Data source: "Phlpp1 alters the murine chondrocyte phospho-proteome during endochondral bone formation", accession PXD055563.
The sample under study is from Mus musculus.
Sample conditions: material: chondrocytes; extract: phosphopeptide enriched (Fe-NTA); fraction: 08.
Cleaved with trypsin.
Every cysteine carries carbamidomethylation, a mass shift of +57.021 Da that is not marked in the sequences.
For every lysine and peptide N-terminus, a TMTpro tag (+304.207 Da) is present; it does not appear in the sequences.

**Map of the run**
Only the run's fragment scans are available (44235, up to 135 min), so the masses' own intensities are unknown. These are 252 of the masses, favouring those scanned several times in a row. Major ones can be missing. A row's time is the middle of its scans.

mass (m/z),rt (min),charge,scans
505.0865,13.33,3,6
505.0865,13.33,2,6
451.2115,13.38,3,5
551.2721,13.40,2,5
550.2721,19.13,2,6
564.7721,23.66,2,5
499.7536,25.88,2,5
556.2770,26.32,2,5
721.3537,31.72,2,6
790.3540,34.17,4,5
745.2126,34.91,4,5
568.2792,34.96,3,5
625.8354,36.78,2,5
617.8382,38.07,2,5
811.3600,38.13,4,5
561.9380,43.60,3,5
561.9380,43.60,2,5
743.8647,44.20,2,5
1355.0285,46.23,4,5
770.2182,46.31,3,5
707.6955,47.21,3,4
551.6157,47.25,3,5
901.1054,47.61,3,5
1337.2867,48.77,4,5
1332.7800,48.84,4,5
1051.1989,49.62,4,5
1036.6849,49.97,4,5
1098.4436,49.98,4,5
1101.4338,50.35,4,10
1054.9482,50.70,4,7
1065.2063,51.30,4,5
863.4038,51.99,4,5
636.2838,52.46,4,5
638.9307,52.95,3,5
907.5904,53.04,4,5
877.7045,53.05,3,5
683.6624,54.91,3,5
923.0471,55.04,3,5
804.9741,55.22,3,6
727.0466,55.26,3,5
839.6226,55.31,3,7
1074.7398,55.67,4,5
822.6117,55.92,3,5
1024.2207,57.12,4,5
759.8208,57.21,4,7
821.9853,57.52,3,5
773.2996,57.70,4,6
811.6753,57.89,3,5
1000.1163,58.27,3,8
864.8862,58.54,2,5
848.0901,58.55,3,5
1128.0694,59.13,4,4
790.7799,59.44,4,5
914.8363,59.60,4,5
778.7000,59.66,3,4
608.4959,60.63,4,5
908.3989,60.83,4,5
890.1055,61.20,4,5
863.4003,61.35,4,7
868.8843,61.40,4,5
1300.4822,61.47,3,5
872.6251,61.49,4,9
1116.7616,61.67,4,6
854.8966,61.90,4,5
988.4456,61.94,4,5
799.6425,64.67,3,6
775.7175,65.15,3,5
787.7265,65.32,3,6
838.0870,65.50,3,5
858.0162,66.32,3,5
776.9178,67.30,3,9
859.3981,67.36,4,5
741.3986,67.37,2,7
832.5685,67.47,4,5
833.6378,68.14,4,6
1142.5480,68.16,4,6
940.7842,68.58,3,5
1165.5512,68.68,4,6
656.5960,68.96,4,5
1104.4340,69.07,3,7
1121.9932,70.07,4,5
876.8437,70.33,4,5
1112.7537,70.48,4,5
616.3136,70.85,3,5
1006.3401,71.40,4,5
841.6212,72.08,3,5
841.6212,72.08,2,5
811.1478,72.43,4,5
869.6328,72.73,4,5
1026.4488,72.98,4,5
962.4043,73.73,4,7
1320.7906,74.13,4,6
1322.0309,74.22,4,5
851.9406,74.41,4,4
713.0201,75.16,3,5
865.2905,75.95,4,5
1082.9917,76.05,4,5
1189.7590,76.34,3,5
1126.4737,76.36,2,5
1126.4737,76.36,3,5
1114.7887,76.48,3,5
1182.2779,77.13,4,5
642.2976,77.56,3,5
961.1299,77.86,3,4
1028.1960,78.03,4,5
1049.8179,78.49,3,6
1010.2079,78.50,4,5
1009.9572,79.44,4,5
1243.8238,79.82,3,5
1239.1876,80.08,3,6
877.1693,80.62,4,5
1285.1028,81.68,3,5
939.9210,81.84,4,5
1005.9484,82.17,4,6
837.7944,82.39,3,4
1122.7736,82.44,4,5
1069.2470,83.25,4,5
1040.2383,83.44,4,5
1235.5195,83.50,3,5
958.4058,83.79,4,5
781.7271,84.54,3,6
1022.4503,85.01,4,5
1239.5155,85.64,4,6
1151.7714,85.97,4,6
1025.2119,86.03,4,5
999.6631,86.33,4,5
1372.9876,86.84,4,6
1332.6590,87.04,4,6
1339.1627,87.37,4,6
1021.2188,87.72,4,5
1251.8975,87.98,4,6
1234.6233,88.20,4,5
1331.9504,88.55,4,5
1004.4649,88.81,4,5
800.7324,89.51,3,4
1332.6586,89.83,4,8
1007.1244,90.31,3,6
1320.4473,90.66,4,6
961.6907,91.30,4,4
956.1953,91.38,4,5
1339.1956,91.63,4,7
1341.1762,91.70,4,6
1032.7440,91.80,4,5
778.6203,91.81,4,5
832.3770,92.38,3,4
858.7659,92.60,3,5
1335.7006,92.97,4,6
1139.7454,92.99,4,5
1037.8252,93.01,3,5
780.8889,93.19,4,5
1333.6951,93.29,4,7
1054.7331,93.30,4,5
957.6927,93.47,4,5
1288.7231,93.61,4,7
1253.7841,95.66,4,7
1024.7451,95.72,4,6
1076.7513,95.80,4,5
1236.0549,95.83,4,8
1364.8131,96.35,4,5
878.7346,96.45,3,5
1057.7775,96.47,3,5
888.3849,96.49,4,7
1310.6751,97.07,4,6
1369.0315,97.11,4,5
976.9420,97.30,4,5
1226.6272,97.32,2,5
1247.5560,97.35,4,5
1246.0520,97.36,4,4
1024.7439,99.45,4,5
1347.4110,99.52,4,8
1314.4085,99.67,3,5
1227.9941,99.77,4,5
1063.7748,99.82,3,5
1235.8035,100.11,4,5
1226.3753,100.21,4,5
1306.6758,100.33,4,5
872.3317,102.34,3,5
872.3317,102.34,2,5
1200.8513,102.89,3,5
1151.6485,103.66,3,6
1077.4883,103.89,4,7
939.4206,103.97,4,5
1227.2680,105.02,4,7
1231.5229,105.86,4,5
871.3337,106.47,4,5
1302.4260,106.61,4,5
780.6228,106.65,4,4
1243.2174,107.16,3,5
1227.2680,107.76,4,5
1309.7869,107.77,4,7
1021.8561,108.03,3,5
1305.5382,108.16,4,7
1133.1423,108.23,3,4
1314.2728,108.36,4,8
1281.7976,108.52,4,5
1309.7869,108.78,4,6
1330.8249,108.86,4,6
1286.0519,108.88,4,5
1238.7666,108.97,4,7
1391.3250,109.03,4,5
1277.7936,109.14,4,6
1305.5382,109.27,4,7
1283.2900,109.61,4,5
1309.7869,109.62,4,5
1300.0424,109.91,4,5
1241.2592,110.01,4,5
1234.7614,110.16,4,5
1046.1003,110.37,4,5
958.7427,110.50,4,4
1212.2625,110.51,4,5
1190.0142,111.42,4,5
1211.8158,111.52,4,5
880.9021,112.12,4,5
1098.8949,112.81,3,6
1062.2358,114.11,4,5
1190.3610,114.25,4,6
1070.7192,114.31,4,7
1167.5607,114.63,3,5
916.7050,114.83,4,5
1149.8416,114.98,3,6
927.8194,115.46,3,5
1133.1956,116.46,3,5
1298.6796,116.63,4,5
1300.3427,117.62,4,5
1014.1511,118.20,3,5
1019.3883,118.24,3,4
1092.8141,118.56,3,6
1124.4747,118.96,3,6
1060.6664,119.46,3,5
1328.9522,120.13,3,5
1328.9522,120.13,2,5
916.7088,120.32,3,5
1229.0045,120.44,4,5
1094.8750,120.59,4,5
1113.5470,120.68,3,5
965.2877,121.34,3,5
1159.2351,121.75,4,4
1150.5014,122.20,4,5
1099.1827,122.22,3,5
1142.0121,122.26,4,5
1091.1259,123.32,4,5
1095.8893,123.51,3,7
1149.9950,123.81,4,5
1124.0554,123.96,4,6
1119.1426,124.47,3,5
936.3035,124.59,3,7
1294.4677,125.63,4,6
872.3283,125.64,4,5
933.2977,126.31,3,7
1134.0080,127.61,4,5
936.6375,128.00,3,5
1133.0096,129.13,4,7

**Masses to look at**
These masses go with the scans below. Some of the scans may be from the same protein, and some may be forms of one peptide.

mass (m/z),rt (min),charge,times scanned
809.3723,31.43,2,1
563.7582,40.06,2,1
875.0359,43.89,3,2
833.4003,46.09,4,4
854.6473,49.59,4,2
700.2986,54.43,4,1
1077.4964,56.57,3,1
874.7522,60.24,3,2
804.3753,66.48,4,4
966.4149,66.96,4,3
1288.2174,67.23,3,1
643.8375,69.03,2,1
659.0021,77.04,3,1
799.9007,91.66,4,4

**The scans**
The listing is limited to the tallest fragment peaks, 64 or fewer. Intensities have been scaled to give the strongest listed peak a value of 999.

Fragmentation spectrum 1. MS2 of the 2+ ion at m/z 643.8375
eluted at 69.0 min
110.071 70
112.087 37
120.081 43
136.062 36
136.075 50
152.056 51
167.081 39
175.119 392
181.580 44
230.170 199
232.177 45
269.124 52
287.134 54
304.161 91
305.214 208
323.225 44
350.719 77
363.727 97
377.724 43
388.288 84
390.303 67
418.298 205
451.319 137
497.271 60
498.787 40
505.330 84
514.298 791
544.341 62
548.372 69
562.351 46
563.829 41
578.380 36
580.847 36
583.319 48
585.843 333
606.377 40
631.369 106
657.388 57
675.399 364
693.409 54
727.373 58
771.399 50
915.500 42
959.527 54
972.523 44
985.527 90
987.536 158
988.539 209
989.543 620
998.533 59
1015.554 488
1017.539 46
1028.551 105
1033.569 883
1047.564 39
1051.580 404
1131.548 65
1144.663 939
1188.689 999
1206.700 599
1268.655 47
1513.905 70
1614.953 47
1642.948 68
Candidate: LSTS[Phospho]PLER
Est. probability: 99%
Assigned peaks:
514.298 y4
175.119 y1
675.399 b4-H3PO4
305.214 intact tag
418.298 b1
304.161 y2
505.330 b2
390.303 a1
497.271 y4-NH3
287.134 y2-NH3
771.399 y7-H3PO4
583.319 y5-H3PO4
606.377 b3
112.087 imm R-NH3
578.380 a3

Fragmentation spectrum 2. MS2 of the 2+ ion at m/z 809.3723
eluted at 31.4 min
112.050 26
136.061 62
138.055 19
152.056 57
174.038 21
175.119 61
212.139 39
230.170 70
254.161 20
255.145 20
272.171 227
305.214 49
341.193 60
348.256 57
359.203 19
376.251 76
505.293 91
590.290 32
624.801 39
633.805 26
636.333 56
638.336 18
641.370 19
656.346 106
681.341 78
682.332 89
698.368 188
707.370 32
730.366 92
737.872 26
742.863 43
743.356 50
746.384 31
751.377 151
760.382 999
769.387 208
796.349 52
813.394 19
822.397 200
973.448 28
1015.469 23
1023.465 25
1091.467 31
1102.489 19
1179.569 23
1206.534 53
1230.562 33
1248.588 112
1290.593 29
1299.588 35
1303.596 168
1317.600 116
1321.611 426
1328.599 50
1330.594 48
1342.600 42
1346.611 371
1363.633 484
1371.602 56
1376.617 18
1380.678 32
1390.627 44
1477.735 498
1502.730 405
Candidate: AEMADSNRS[Phospho]PR
Est. probability: 99%
Assigned peaks:
760.382 precursor-H3PO4^2+
272.171 y2
822.397 b5
698.368 y6-H3PO4
1248.588 b9-H3PO4
505.293 b2
376.251 b1
175.119 y1
341.193 y3-H3PO4
348.256 a1
636.333 b3
796.349 y6
305.214 intact tag
624.801 b9-H3PO4^2+
707.370 b4
590.290 b8^2+
1023.465 b7
1015.469 y9-H3PO4
1179.569 b8
254.161 y2-H2O
255.145 y2-NH3
813.394 y7-H3PO4

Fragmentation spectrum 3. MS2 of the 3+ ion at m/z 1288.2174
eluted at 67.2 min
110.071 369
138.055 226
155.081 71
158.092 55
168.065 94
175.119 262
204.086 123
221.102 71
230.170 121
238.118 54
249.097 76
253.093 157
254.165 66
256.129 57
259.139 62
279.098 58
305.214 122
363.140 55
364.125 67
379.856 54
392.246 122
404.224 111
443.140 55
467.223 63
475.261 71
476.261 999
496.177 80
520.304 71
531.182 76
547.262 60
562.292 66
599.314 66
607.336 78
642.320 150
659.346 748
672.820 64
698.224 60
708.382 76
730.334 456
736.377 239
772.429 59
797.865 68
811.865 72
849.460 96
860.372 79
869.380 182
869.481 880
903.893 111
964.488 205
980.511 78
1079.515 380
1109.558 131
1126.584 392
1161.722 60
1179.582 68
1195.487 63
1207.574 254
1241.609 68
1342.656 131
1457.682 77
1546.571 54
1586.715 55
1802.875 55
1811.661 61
Candidate: SQSELDDQHDYDS[Phospho]VASDEDTDQEPLPSAGATR
Est. probability: 80%
Runners-up: SQSELDDQHDYDSVAS[Phospho]DEDTDQEPLPSAGATR, probability 20%
The fragments leave the site open.
Assigned peaks, taking the likeliest candidate:
869.481 y9
659.346 y7
730.334 b10^2+
1126.584 y11
1079.515 b7
110.071 imm H
175.119 y1
1207.574 b8
736.377 b4
964.488 b6
869.380 b12^2+
253.093 HD internal
642.320 y7-NH3
1109.558 y11-NH3
1342.656 y13
392.246 b1
305.214 intact tag
903.893 b13-H3PO4^2+
404.224 y4
849.460 b5
496.177 DDQH internal
860.372 b12-H2O^2+
980.511 y10-H2O
607.336 b3
1457.682 y14
531.182 HDYD internal
708.382 a4
811.865 b11^2+
520.304 b2
475.261 y5
1179.582 a8
1241.609 y12
562.292 y6
672.820 b9^2+
259.139 y2-NH3
772.429 y8
279.098 DY internal
256.129 PSA internal
158.092 y1-NH3
1586.715 y15
238.118 PSA-H2O internal

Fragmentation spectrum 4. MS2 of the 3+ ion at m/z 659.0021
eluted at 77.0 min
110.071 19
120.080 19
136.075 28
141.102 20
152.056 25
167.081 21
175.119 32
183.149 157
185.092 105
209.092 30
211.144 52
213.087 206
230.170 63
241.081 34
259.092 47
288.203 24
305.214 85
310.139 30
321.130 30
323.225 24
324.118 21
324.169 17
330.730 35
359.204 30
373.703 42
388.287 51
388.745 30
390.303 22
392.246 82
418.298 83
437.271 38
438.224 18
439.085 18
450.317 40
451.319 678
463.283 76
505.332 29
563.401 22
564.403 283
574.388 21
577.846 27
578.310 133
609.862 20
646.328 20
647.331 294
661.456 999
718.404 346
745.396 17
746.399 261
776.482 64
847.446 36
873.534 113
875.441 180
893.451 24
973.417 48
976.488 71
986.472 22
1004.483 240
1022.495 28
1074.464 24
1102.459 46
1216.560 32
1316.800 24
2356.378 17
Candidate: SADS[Phospho]VEEPDPLK
Est. probability: 99%
Assigned peaks:
661.456 y3
451.319 y1
647.331 b4-H3PO4
564.403 y2
746.399 b5-H3PO4
1004.483 b7-H3PO4
213.087 PD internal
875.441 b6-H3PO4
183.149 PL-CO internal
578.310 b3
873.534 y5
185.092 PD-CO internal
305.214 intact tag
392.246 b1
463.283 b2
776.482 y4
211.144 PL internal
973.417 b6
259.092 EE internal
1102.459 b7
437.271 y5^2+
241.081 EE-H2O internal
1216.560 b9-H3PO4
310.139 PDP internal
388.745 y4^2+
1074.464 a7

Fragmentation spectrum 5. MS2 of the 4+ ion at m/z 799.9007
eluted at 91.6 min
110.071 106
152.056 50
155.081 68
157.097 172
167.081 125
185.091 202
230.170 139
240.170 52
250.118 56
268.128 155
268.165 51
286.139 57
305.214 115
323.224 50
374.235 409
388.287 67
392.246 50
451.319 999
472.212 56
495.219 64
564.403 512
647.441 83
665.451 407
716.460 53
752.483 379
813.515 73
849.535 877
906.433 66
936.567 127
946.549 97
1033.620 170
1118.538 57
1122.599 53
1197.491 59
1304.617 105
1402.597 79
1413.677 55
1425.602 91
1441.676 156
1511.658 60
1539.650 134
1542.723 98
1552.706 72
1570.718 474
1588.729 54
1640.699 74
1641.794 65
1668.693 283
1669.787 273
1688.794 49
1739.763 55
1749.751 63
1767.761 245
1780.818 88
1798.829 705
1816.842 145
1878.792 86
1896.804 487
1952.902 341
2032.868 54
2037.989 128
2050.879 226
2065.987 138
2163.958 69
Candidate: S[Phospho]PGSGSQSSGWHEVEPGLPSPSTLK
Est. probability: 90%
Assigned peaks:
451.319 y1
849.535 y5
1798.829 b15-H3PO4
564.403 y2
1896.804 b15
1570.718 b13-H3PO4
665.451 y3
752.483 y4
1952.902 b17-H3PO4
1668.693 b13
1669.787 b14-H3PO4
1767.761 b14
2050.879 b17
185.091 PS internal
157.097 PS-CO internal
1033.620 y7
1441.676 b12-H3PO4
268.128 PST-H2O internal
2065.987 b18-H3PO4
1539.650 b12
936.567 y6
167.081 PS-H2O internal
305.214 intact tag
110.071 imm H
1304.617 b11-H3PO4
1878.792 b15-H2O
647.441 y3-H2O
1402.597 b11
1640.699 a13
2163.958 b18
155.081 PG internal
495.219 HEVE internal
1749.751 b14-H2O
1511.658 a12
1118.538 b10-H3PO4
286.139 PST internal
472.212 b1
1739.763 a14
2032.868 b17-H2O
268.165 PGL internal

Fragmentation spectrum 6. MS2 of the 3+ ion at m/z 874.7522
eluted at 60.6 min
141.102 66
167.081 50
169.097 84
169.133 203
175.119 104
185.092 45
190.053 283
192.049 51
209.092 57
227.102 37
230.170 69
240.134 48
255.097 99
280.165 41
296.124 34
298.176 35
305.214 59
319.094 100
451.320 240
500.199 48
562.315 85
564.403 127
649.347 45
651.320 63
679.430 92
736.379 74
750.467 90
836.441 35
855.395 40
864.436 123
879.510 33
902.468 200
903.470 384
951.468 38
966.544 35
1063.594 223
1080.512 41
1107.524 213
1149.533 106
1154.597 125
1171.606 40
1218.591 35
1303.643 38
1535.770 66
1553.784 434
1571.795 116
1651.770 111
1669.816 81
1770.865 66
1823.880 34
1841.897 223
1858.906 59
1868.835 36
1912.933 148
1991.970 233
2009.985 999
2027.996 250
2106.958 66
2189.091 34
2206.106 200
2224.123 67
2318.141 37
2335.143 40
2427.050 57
Candidate: AADSSQSES[Phospho]PSQPSEADIK
Est. probability: 90%
Runners-up: AADSSQSESPS[Phospho]QPSEADIK, probability 10%
The fragments leave the site open.
Assigned peaks, taking the likeliest candidate:
451.320 y1
1063.594 y7
564.403 y2
864.436 b6
1149.533 b9-H3PO4
679.430 y3
750.467 y4
562.315 b3
736.379 b5
305.214 intact tag
649.347 b4
1080.512 b8
951.468 b7
966.544 y6
836.441 a6
879.510 y5

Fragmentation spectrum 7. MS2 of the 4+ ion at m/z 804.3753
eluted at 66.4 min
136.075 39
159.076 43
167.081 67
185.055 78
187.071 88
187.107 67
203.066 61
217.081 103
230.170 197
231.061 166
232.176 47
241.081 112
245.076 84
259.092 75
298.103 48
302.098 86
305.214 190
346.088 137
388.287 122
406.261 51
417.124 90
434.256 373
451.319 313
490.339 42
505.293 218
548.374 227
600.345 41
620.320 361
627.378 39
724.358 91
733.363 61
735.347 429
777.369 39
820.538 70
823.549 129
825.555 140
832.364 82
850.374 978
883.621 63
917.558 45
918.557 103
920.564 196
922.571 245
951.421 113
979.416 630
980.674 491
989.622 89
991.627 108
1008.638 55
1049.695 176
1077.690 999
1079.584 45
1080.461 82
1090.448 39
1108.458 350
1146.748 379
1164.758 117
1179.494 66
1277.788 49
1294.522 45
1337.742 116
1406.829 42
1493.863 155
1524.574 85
Candidate: EADDDEEADDDVSEMPS[Phospho]PKK
Est. probability: 99%
Assigned peaks:
850.374 b5
979.416 b6
980.674 y3
735.347 b4
1146.748 y5-H3PO4
434.256 b1
620.320 b3
1108.458 b7
451.319 y1
505.293 b2
305.214 intact tag
1049.695 y4-H3PO4
231.061 DD internal
1493.863 y8-H3PO4
346.088 DDD internal
951.421 a6
241.081 EE-H2O internal
217.081 SE internal
417.124 ADDD internal
187.071 AD internal
302.098 ADD internal
1524.574 b11
245.076 DE internal
1080.461 a7
832.364 b5-H2O
259.092 EE internal
187.107 VS internal
1179.494 b8
883.621 y2
203.066 DD-CO internal
406.261 a1
1277.788 y6-H3PO4
1294.522 b9
159.076 AD-CO internal
1406.829 y7-H3PO4
1090.448 b7-H2O

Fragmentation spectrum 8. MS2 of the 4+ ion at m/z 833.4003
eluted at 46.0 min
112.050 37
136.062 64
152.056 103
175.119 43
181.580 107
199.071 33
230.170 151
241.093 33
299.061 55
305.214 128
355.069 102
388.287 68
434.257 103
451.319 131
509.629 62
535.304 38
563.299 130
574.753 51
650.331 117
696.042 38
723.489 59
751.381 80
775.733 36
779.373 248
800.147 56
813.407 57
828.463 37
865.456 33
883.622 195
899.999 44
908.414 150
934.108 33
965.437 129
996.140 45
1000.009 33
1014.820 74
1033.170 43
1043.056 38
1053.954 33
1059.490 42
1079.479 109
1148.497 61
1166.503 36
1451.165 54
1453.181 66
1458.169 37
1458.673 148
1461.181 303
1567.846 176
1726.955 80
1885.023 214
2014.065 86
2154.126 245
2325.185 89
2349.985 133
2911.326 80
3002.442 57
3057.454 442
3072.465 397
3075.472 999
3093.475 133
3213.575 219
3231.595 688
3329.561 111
Candidate: EESEEGNS[Phospho]AESAAEERDQDKK
Est. probability: 99%
Assigned peaks:
779.373 b4
2154.126 y14-H3PO4
1885.023 y11
883.622 y2
908.414 b5
2349.985 b19-H3PO4
451.319 y1
563.299 b2
965.437 b6
305.214 intact tag
650.331 b3
1079.479 b7
434.257 b1
2325.185 y16-H3PO4
2014.065 y12
1726.955 y9
751.381 a4
509.629 y7^3+
1148.497 b8-H3PO4
535.304 a2
1043.056 y13^2+
828.463 y8^2+
1053.954 b17-H3PO4^2+

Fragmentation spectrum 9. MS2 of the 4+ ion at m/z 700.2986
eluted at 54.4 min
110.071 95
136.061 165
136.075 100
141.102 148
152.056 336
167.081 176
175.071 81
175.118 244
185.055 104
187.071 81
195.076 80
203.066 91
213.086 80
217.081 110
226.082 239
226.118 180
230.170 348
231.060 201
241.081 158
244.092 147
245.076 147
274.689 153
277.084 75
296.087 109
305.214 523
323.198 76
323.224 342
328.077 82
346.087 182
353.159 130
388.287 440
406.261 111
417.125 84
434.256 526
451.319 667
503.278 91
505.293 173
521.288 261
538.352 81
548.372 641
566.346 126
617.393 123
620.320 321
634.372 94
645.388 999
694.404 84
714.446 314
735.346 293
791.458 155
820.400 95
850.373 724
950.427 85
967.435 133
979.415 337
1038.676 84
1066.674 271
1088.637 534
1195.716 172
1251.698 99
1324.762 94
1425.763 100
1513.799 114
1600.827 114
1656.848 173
Compared with scan 7, this peptide measures about 416.31 Da lighter. The peaks in common include that scan's b1, b2, b3, b4, b5, b6 and y1.
Candidate: EADDDEEADDDVSEM[Oxidation]PS[Phospho]PK
Est. probability: 98%
Assigned peaks:
850.373 b5
451.319 y1
548.372 y2
434.256 b1
305.214 intact tag
979.415 b6
620.320 b3
714.446 y4-H3PO4
735.346 b4
346.087 DDD internal
505.293 b2
274.689 y2^2+
617.393 y3-H3PO4
406.261 a1
417.125 ADDD internal

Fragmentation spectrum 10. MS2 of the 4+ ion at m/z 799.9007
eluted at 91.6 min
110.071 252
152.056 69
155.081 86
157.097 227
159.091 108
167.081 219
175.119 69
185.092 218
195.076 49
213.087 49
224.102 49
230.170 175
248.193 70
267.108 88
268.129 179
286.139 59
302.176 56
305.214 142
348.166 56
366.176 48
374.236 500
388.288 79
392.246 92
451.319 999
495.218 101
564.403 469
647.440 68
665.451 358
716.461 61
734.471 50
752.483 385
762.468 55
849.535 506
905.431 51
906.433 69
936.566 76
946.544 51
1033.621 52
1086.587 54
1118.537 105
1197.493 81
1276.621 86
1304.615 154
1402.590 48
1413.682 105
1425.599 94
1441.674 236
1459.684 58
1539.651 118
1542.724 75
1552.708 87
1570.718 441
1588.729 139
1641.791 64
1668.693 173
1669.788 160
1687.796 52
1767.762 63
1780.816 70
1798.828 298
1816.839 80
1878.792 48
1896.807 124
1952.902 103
Candidate: SPGS[Phospho]GSQSSGWHEVEPGLPSPSTLK
Est. probability: 35%
Runners-up: S[Phospho]PGSGSQSSGWHEVEPGLPSPSTLK, probability 35%; SPGSGS[Phospho]QSSGWHEVEPGLPSPSTLK, probability 15%; SPGSGSQSS[Phospho]GWHEVEPGLPSPSTLK, probability 5%
The fragments leave the site open.
Assigned peaks, taking the likeliest candidate:
451.319 y1
849.535 y5
564.403 y2
1570.718 b13-H3PO4
752.483 y4
665.451 y3
1798.828 b15-H3PO4
110.071 imm H
1441.674 b12-H3PO4
157.097 PS-CO internal
167.081 PS-H2O internal
185.092 PS internal
268.129 PST-H2O internal
1668.693 b13
1669.788 b14-H3PO4
1304.615 b11-H3PO4
305.214 intact tag
1896.807 b15
1539.651 b12
159.091 imm W
1118.537 b10-H3PO4
1952.902 b17-H3PO4
495.218 HEVE internal
392.246 b1
267.108 HE internal
155.081 PG internal
936.566 y6
647.440 y3-H2O
1767.762 b14
286.139 PST internal
348.166 HEV-H2O internal
1033.621 y7
734.471 y4-H2O
366.176 HEV internal
1878.792 b15-H2O
1402.590 b11

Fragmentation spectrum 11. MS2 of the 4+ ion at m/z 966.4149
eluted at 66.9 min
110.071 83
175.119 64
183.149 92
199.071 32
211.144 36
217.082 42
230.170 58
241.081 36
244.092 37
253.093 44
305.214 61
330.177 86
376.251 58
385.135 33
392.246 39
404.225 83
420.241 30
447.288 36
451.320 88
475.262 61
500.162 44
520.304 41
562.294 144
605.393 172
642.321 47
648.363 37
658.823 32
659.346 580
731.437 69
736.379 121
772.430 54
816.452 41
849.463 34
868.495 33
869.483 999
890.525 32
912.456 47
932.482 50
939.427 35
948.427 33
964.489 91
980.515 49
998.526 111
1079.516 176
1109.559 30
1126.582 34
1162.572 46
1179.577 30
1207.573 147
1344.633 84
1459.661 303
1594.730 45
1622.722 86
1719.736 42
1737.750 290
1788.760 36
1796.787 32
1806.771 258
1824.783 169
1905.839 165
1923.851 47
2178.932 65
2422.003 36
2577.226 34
Candidate: SQSELDDQHDYDSVAS[Phospho]DEDTDQEPLPSAGATR
Est. probability: 80%
Runners-up: SQSELDDQHDYDSVASDEDT[Phospho]DQEPLPSAGATR, probability 15%
The fragments leave the site open.
Assigned peaks, taking the likeliest candidate:
869.483 y9
659.346 y7
1459.661 b10
1737.750 b12
1806.771 b13-H2O
1079.516 b7
1824.783 b13
1905.839 b14-H2O
1207.573 b8
562.294 y6
736.379 b4
998.526 y10
183.149 PL-CO internal
964.489 b6
330.177 y7^2+
1622.722 b11
1344.633 b9
404.225 y4
110.071 imm H
2178.932 b17-H3PO4
175.119 y1
475.262 y5
305.214 intact tag
772.430 y8
980.515 y10-H2O
1923.851 b14
642.321 y7-NH3
1594.730 a11
253.093 HD internal
1719.736 b12-H2O
217.082 SE internal
520.304 b2
392.246 b1
244.092 DQ internal
211.144 PL internal
1126.582 y11
849.463 b5
1796.787 a13
199.071 SE-H2O internal
1179.577 a8
1109.559 y11-NH3

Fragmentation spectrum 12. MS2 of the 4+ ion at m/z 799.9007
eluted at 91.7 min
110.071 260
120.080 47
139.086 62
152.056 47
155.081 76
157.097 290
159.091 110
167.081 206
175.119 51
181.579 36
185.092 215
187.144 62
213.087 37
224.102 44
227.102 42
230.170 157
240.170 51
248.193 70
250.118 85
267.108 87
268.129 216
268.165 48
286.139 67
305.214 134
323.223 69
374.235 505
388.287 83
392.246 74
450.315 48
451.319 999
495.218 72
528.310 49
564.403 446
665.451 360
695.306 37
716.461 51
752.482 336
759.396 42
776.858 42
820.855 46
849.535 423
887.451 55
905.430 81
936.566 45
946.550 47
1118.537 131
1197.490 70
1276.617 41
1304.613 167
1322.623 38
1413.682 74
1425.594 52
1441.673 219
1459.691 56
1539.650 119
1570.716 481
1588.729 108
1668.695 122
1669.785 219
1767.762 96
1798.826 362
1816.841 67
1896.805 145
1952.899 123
The same precursor as scan 5 and at about the same time. Recurring here: scan 5's b14, b15, y1, y2, y3, y4, y5 and y6.
Candidate: S[Phospho]PGSGSQSSGWHEVEPGLPSPSTLK
Est. probability: 90%
Runners-up: SPGS[Phospho]GSQSSGWHEVEPGLPSPSTLK, probability 5%
The fragments leave the site open.
Assigned peaks, taking the likeliest candidate:
451.319 y1
1570.716 b13-H3PO4
564.403 y2
849.535 y5
1798.826 b15-H3PO4
665.451 y3
752.482 y4
157.097 PS-CO internal
110.071 imm H
1669.785 b14-H3PO4
1441.673 b12-H3PO4
268.129 PST-H2O internal
185.092 PS internal
167.081 PS-H2O internal
1304.613 b11-H3PO4
1896.805 b15
305.214 intact tag
1118.537 b10-H3PO4
1952.899 b17-H3PO4
1668.695 b13
1539.650 b12
159.091 imm W
1767.762 b14
267.108 HE internal
155.081 PG internal
495.218 HEVE internal
286.139 PST internal
887.451 b7-H3PO4
528.310 b3-H3PO4
268.165 PGL internal
936.566 y6
759.396 b6-H3PO4
227.102 EP internal
695.306 b4-H2O

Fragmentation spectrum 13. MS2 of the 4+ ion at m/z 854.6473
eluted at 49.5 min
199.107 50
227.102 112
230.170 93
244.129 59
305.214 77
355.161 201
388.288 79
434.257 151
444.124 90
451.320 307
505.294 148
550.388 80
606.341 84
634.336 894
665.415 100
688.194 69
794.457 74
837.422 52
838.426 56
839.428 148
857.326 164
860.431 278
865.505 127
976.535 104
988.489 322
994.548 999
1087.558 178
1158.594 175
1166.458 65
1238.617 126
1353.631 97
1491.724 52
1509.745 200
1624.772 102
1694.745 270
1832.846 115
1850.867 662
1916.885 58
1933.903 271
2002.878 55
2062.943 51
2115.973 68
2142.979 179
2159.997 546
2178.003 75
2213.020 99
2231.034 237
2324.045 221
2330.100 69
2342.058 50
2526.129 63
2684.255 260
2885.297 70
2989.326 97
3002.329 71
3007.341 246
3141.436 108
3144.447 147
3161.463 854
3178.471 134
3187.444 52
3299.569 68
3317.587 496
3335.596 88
Candidate: EAEPEQVAPET[Phospho]PEDRDEDEREEK
Est. probability: 99%
Assigned peaks:
994.548 y5
634.336 b3
1850.867 y12
2159.997 y15-H3PO4
988.489 b6
451.320 y1
860.431 b5
1933.903 y13-H3PO4
2684.255 y20-H3PO4
2231.034 y16-H3PO4
2324.045 b18-H3PO4
355.161 PEQ internal
1509.745 y9
1087.558 b7
1158.594 b8
434.257 b1
505.294 b2
865.505 y4
1238.617 y7
1832.846 y12-H2O
227.102 EP internal
976.535 y5-H2O
1624.772 y10
606.341 a3
305.214 intact tag
2330.100 y17-H3PO4
1491.724 y9-H2O
2062.943 b15
199.107 EP-CO internal

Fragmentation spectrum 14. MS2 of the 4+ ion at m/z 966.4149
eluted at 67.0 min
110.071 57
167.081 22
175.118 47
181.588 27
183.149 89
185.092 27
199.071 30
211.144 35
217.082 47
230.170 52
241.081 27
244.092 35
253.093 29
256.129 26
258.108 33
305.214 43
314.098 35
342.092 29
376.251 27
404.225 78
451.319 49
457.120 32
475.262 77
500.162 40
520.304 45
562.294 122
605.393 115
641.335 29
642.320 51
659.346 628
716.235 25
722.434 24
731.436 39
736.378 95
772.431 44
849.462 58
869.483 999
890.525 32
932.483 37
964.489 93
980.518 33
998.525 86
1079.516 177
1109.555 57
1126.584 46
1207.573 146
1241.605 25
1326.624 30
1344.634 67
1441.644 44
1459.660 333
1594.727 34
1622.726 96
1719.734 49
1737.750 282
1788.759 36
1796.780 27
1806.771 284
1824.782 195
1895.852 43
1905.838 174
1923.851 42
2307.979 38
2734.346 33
Candidate: SQSELDDQHDYDSVAS[Phospho]DEDTDQEPLPSAGATR
Est. probability: 90%
Runners-up: SQSELDDQHDYDSVASDEDT[Phospho]DQEPLPSAGATR, probability 5%
The fragments leave the site open.
Assigned peaks, taking the likeliest candidate:
869.483 y9
659.346 y7
1459.660 b10
1806.771 b13-H2O
1737.750 b12
1824.782 b13
1079.516 b7
1905.838 b14-H2O
1207.573 b8
562.294 y6
1622.726 b11
736.378 b4
964.489 b6
183.149 PL-CO internal
998.525 y10
404.225 y4
475.262 y5
1344.634 b9
849.462 b5
110.071 imm H
1109.555 y11-NH3
642.320 y7-NH3
1719.734 b12-H2O
217.082 SE internal
175.118 y1
1126.584 y11
520.304 b2
1441.644 b10-H2O
772.431 y8
305.214 intact tag
1895.852 a14
1923.851 b14
2307.979 b18-H3PO4
211.144 PL internal
244.092 DQ internal
1594.727 a11
980.518 y10-H2O
258.108 QE internal
199.071 SE-H2O internal
1326.624 b9-H2O
253.093 HD internal
641.335 y7-H2O
185.092 PS internal
1796.780 a13
256.129 PSA internal
1241.605 y12
167.081 PS-H2O internal

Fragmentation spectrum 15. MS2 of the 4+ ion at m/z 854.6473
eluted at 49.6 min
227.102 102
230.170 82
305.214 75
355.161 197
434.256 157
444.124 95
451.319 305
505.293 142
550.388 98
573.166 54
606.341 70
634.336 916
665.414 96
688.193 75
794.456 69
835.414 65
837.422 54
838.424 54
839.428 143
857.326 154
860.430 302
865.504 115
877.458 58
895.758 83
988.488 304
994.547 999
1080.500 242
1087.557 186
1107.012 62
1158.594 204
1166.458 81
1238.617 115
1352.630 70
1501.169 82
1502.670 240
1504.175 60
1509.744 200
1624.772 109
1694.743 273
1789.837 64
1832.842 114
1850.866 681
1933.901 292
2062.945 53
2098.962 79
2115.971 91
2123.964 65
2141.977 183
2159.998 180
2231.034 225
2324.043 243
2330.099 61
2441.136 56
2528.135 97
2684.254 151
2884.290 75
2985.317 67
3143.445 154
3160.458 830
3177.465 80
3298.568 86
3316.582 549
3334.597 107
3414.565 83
Same precursor as scan 13 and at about the same time. The peaks in common include scan 13's b8, y1, y4, y5, y7, y9, y10 and y12.
Candidate: EAEPEQVAPET[Phospho]PEDRDEDEREEK
Est. probability: 99%
Assigned peaks:
994.547 y5
634.336 b3
1850.866 y12
451.319 y1
988.488 b6
860.430 b5
1933.901 y13-H3PO4
2324.043 b18-H3PO4
1080.500 y15-H3PO4^2+
2231.034 y16-H3PO4
1158.594 b8
1509.744 y9
355.161 PEQ internal
1087.557 b7
2159.998 y15-H3PO4
434.256 b1
2684.254 y20-H3PO4
505.293 b2
1238.617 y7
865.504 y4
1832.842 y12-H2O
1624.772 y10
227.102 EP internal
305.214 intact tag
606.341 a3
2330.099 y17-H3PO4

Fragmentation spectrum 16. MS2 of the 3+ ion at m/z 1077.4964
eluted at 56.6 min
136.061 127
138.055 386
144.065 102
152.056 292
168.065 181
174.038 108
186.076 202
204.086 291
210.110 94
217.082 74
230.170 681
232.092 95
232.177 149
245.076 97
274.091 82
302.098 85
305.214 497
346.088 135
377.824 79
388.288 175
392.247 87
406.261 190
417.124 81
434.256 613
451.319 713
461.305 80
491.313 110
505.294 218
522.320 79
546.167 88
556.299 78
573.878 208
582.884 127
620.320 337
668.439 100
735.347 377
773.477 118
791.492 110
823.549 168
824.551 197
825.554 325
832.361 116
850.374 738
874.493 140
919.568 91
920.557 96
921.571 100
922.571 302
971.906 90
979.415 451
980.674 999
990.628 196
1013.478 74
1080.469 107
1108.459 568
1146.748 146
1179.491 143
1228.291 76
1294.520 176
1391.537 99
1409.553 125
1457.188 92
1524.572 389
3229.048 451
Compared with scan 7, this peptide measures about 16.00 Da heavier. The peaks in common include scan 7's b5, b6, b7, b8, b9, b11, y1 and y3.
Candidate: EADDDEEADDDVSEM[Oxidation]PS[Phospho]PKK
Est. probability: 98%
Assigned peaks:
980.674 y3
850.374 b5
451.319 y1
434.256 b1
1108.459 b7
305.214 intact tag
979.415 b6
1524.572 b11
735.347 b4
620.320 b3
505.294 b2
573.878 y5-H3PO4^2+
406.261 a1
1294.520 b9
1146.748 y5-H3PO4
1179.491 b8
346.088 DDD internal
1409.553 b10
832.361 b5-H2O
1080.469 a7
1391.537 b10-H2O
245.076 DE internal
302.098 ADD internal
417.124 ADDD internal
217.082 SE internal

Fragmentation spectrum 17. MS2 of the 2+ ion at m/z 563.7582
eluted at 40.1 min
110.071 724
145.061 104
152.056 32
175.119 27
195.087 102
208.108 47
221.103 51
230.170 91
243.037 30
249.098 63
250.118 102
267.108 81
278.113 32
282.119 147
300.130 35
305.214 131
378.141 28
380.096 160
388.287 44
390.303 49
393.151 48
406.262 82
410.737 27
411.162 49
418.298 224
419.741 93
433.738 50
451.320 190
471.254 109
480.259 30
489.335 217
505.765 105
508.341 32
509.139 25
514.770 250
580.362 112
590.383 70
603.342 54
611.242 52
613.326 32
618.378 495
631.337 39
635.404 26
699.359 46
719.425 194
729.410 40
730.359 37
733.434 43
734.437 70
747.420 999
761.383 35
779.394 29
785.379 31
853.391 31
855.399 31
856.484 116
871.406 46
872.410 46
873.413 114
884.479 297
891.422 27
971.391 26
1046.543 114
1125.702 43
Candidate: LAEEHGS[Phospho]
Est. probability: 99%
Assigned peaks:
747.420 b4
110.071 imm H
618.378 b3
884.479 b5
514.770 precursor-H3PO4^2+
418.298 b1
489.335 b2
719.425 a4
380.096 y3
282.119 y3-H3PO4
305.214 intact tag
856.484 a5
471.254 b6^2+
145.061 y2-H3PO4
195.087 HG internal
267.108 EH internal
590.383 a3
249.098 EH-H2O internal
611.242 y6-H3PO4
433.738 b5-H2O^2+
411.162 y4-H3PO4
390.303 a1
729.410 b4-H2O
243.037 y2
509.139 y4

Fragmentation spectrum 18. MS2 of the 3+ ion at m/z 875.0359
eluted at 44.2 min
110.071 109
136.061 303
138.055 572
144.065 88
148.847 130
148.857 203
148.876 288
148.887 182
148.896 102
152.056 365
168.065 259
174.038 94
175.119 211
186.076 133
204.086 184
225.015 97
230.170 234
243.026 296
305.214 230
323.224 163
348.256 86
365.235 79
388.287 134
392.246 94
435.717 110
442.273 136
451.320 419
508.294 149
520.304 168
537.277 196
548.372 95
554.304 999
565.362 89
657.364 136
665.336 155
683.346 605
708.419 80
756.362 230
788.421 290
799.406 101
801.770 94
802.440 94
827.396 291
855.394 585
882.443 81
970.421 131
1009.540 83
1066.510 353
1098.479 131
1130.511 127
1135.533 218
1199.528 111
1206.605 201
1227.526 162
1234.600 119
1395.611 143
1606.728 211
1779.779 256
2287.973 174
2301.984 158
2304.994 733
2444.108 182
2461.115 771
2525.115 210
Candidate: M[Oxidation]REDYDS[Phospho]VEQDGDEPGPQR
Est. probability: 99%
Assigned peaks:
554.304 y5
683.346 y6
855.394 y8
1066.510 b6-CH4SO
788.421 b4-CH4SO
305.214 intact tag
175.119 y1
537.277 y5-NH3
1227.526 y11
665.336 y6-H2O
1395.611 y13-H3PO4
970.421 y9
1098.479 y10
1130.511 b6
1199.528 b7-H3PO4

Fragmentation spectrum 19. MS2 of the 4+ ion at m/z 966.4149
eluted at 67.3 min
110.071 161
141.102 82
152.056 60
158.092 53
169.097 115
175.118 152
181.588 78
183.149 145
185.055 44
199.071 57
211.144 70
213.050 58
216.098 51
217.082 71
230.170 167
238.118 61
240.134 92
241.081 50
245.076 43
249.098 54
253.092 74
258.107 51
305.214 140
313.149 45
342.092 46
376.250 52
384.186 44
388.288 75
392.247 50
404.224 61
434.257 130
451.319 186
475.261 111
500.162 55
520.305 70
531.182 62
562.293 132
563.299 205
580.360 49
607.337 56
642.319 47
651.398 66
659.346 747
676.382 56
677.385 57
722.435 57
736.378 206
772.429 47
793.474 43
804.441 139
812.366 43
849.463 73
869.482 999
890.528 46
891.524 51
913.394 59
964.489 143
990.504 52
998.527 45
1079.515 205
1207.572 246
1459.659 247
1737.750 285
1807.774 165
Candidate: SQSELDDQHDYDSVAS[Phospho]DEDTDQEPLPSAGATR
Est. probability: 40%
Runners-up: SQSELDDQHDYDS[Phospho]VASDEDTDQEPLPSAGATR, probability 30%; SQSELDDQHDYDSVASDEDT[Phospho]DQEPLPSAGATR, probability 25%
The fragments leave the site open.
Assigned peaks, taking the likeliest candidate:
869.482 y9
659.346 y7
1737.750 b12
1459.659 b10
1207.572 b8
736.378 b4
1079.515 b7
110.071 imm H
175.118 y1
183.149 PL-CO internal
964.489 b6
305.214 intact tag
562.293 y6
475.261 y5
253.092 HD internal
849.463 b5
217.082 SE internal
211.144 PL internal
520.305 b2
531.182 HDYD internal
404.224 y4
199.071 SE-H2O internal
607.337 b3
158.092 y1-NH3
258.107 QE internal
216.098 QS internal
392.247 b1
772.429 y8
642.319 y7-NH3
998.527 y10
313.149 PSAG internal
384.186 PSAGA internal
245.076 DE internal

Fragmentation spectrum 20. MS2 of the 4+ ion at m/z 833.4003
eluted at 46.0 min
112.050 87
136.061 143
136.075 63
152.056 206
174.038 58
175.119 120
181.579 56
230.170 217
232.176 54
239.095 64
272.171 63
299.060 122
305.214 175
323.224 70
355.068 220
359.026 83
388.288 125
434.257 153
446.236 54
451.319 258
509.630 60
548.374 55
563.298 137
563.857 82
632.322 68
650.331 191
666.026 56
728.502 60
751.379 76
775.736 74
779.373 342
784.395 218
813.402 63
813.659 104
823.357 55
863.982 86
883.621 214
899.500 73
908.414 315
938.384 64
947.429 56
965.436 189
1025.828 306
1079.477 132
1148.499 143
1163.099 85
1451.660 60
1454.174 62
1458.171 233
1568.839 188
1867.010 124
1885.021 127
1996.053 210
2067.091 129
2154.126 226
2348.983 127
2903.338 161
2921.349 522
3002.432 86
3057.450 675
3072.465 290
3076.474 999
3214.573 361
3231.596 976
The same precursor as scan 8 and at about the same time. A modification may sit on another residue here, which would move the fragments between the two sites. The peaks in common include scan 8's b3, b4, b5, b6, b7, y1, y2 and y7^3+.
Candidate: EESEEGNSAES[Phospho]AAEERDQDKK
Est. probability: 60%
Runners-up: EESEEGNS[Phospho]AESAAEERDQDKK, probability 40%
The fragments leave the site open.
Assigned peaks, taking the likeliest candidate:
779.373 b4
908.414 b5
451.319 y1
2154.126 y14-H3PO4
883.621 y2
1996.053 y12-H3PO4
650.331 b3
965.436 b6
305.214 intact tag
434.257 b1
1148.499 b8-H2O
563.298 b2
1079.477 b7
2067.091 y13-H3PO4
1867.010 y11-H3PO4
863.982 y9^2+
1163.099 y16-H3PO4^2+
563.857 y4^2+
751.379 y14^3+
899.500 y10^2+
632.322 b3-H2O
509.630 y7^3+
947.429 b6-H2O

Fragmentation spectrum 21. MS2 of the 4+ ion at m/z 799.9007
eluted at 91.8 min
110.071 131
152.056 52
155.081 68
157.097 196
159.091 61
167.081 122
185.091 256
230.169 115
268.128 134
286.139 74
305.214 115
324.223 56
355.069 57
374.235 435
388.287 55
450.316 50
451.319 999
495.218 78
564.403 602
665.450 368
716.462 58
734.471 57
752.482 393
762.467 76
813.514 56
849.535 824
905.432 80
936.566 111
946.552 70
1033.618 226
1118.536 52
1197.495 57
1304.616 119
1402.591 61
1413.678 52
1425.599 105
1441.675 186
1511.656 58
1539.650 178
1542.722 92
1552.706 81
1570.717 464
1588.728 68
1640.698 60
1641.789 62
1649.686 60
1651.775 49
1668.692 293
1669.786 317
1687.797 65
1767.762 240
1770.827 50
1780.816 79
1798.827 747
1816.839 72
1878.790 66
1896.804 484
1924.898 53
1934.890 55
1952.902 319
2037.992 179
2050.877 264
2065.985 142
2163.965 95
Same precursor as scan 5 and at about the same time. Shared peaks include that scan's b18, y1, y2, y3, y4, y5, y6 and y7.
Candidate: S[Phospho]PGSGSQSSGWHEVEPGLPSPSTLK
Est. probability: 95%
Assigned peaks:
451.319 y1
849.535 y5
1798.827 b15-H3PO4
564.403 y2
1896.804 b15
1570.717 b13-H3PO4
752.482 y4
665.450 y3
1952.902 b17-H3PO4
1669.786 b14-H3PO4
1668.692 b13
2050.877 b17
185.091 PS internal
1767.762 b14
1033.618 y7
157.097 PS-CO internal
1441.675 b12-H3PO4
1539.650 b12
2065.985 b18-H3PO4
268.128 PST-H2O internal
110.071 imm H
167.081 PS-H2O internal
1304.616 b11-H3PO4
305.214 intact tag
936.566 y6
2163.965 b18
495.218 HEVE internal
286.139 PST internal
155.081 PG internal
1878.790 b15-H2O
1402.591 b11
159.091 imm W
1640.698 a13
1511.656 a12
734.471 y4-H2O
324.223 y3-H2O^2+
1118.536 b10-H3PO4

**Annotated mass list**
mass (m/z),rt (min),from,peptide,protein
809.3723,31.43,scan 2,AEMADSNRS[Phospho]PR,Dnmt1
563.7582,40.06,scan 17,LAEEHGS[Phospho],Atp5f1b
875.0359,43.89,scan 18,M[Oxidation]REDYDS[Phospho]VEQDGDEPGPQR,Rbm8a
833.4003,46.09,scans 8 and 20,EESEEGNS[Phospho]AESAAEERDQDKK,Dnmt1
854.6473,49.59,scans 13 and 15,EAEPEQVAPET[Phospho]PEDRDEDEREEK,Dnmt1
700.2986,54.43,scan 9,EADDDEEADDDVSEM[Oxidation]PS[Phospho]PK,Dnmt1
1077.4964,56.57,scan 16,EADDDEEADDDVSEM[Oxidation]PS[Phospho]PKK,Dnmt1
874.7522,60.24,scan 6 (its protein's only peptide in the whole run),AADSSQSES[Phospho]PSQPSEADIK (site uncertain),Nfia (rests on one peptide)
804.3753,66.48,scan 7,EADDDEEADDDVSEMPS[Phospho]PKK,Dnmt1
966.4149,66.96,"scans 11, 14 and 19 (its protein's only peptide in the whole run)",SQSELDDQHDYDSVAS[Phospho]DEDTDQEPLPSAGATR (site uncertain),Git1 (rests on one peptide)
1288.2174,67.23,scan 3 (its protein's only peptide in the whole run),SQSELDDQHDYDS[Phospho]VASDEDTDQEPLPSAGATR (site uncertain),Git1 (rests on one peptide)
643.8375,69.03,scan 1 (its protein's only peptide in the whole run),LSTS[Phospho]PLER,Hdac4 (rests on one peptide)
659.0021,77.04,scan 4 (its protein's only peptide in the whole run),SADS[Phospho]VEEPDPLK,Jcad (rests on one peptide)
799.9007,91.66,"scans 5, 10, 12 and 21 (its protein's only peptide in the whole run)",S[Phospho]PGSGSQSSGWHEVEPGLPSPSTLK,Nfia (rests on one peptide)

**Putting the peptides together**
- Scans 2, 7, 8, 9, 13, 15, 16 and 20: 5 peptides of DNA (cytosine-5)-methyltransferase 1 (Dnmt1, P13864). These scans cover residues 117-127, 180-200, 298-320 and 701-720 of its 1620 residues.
- Scans 5, 6, 10, 12 and 21: 2 peptides of Nuclear factor 1 A-type (Nfia, Q02780). These scans cover residues 208-226 and 323-347 of its 532 residues.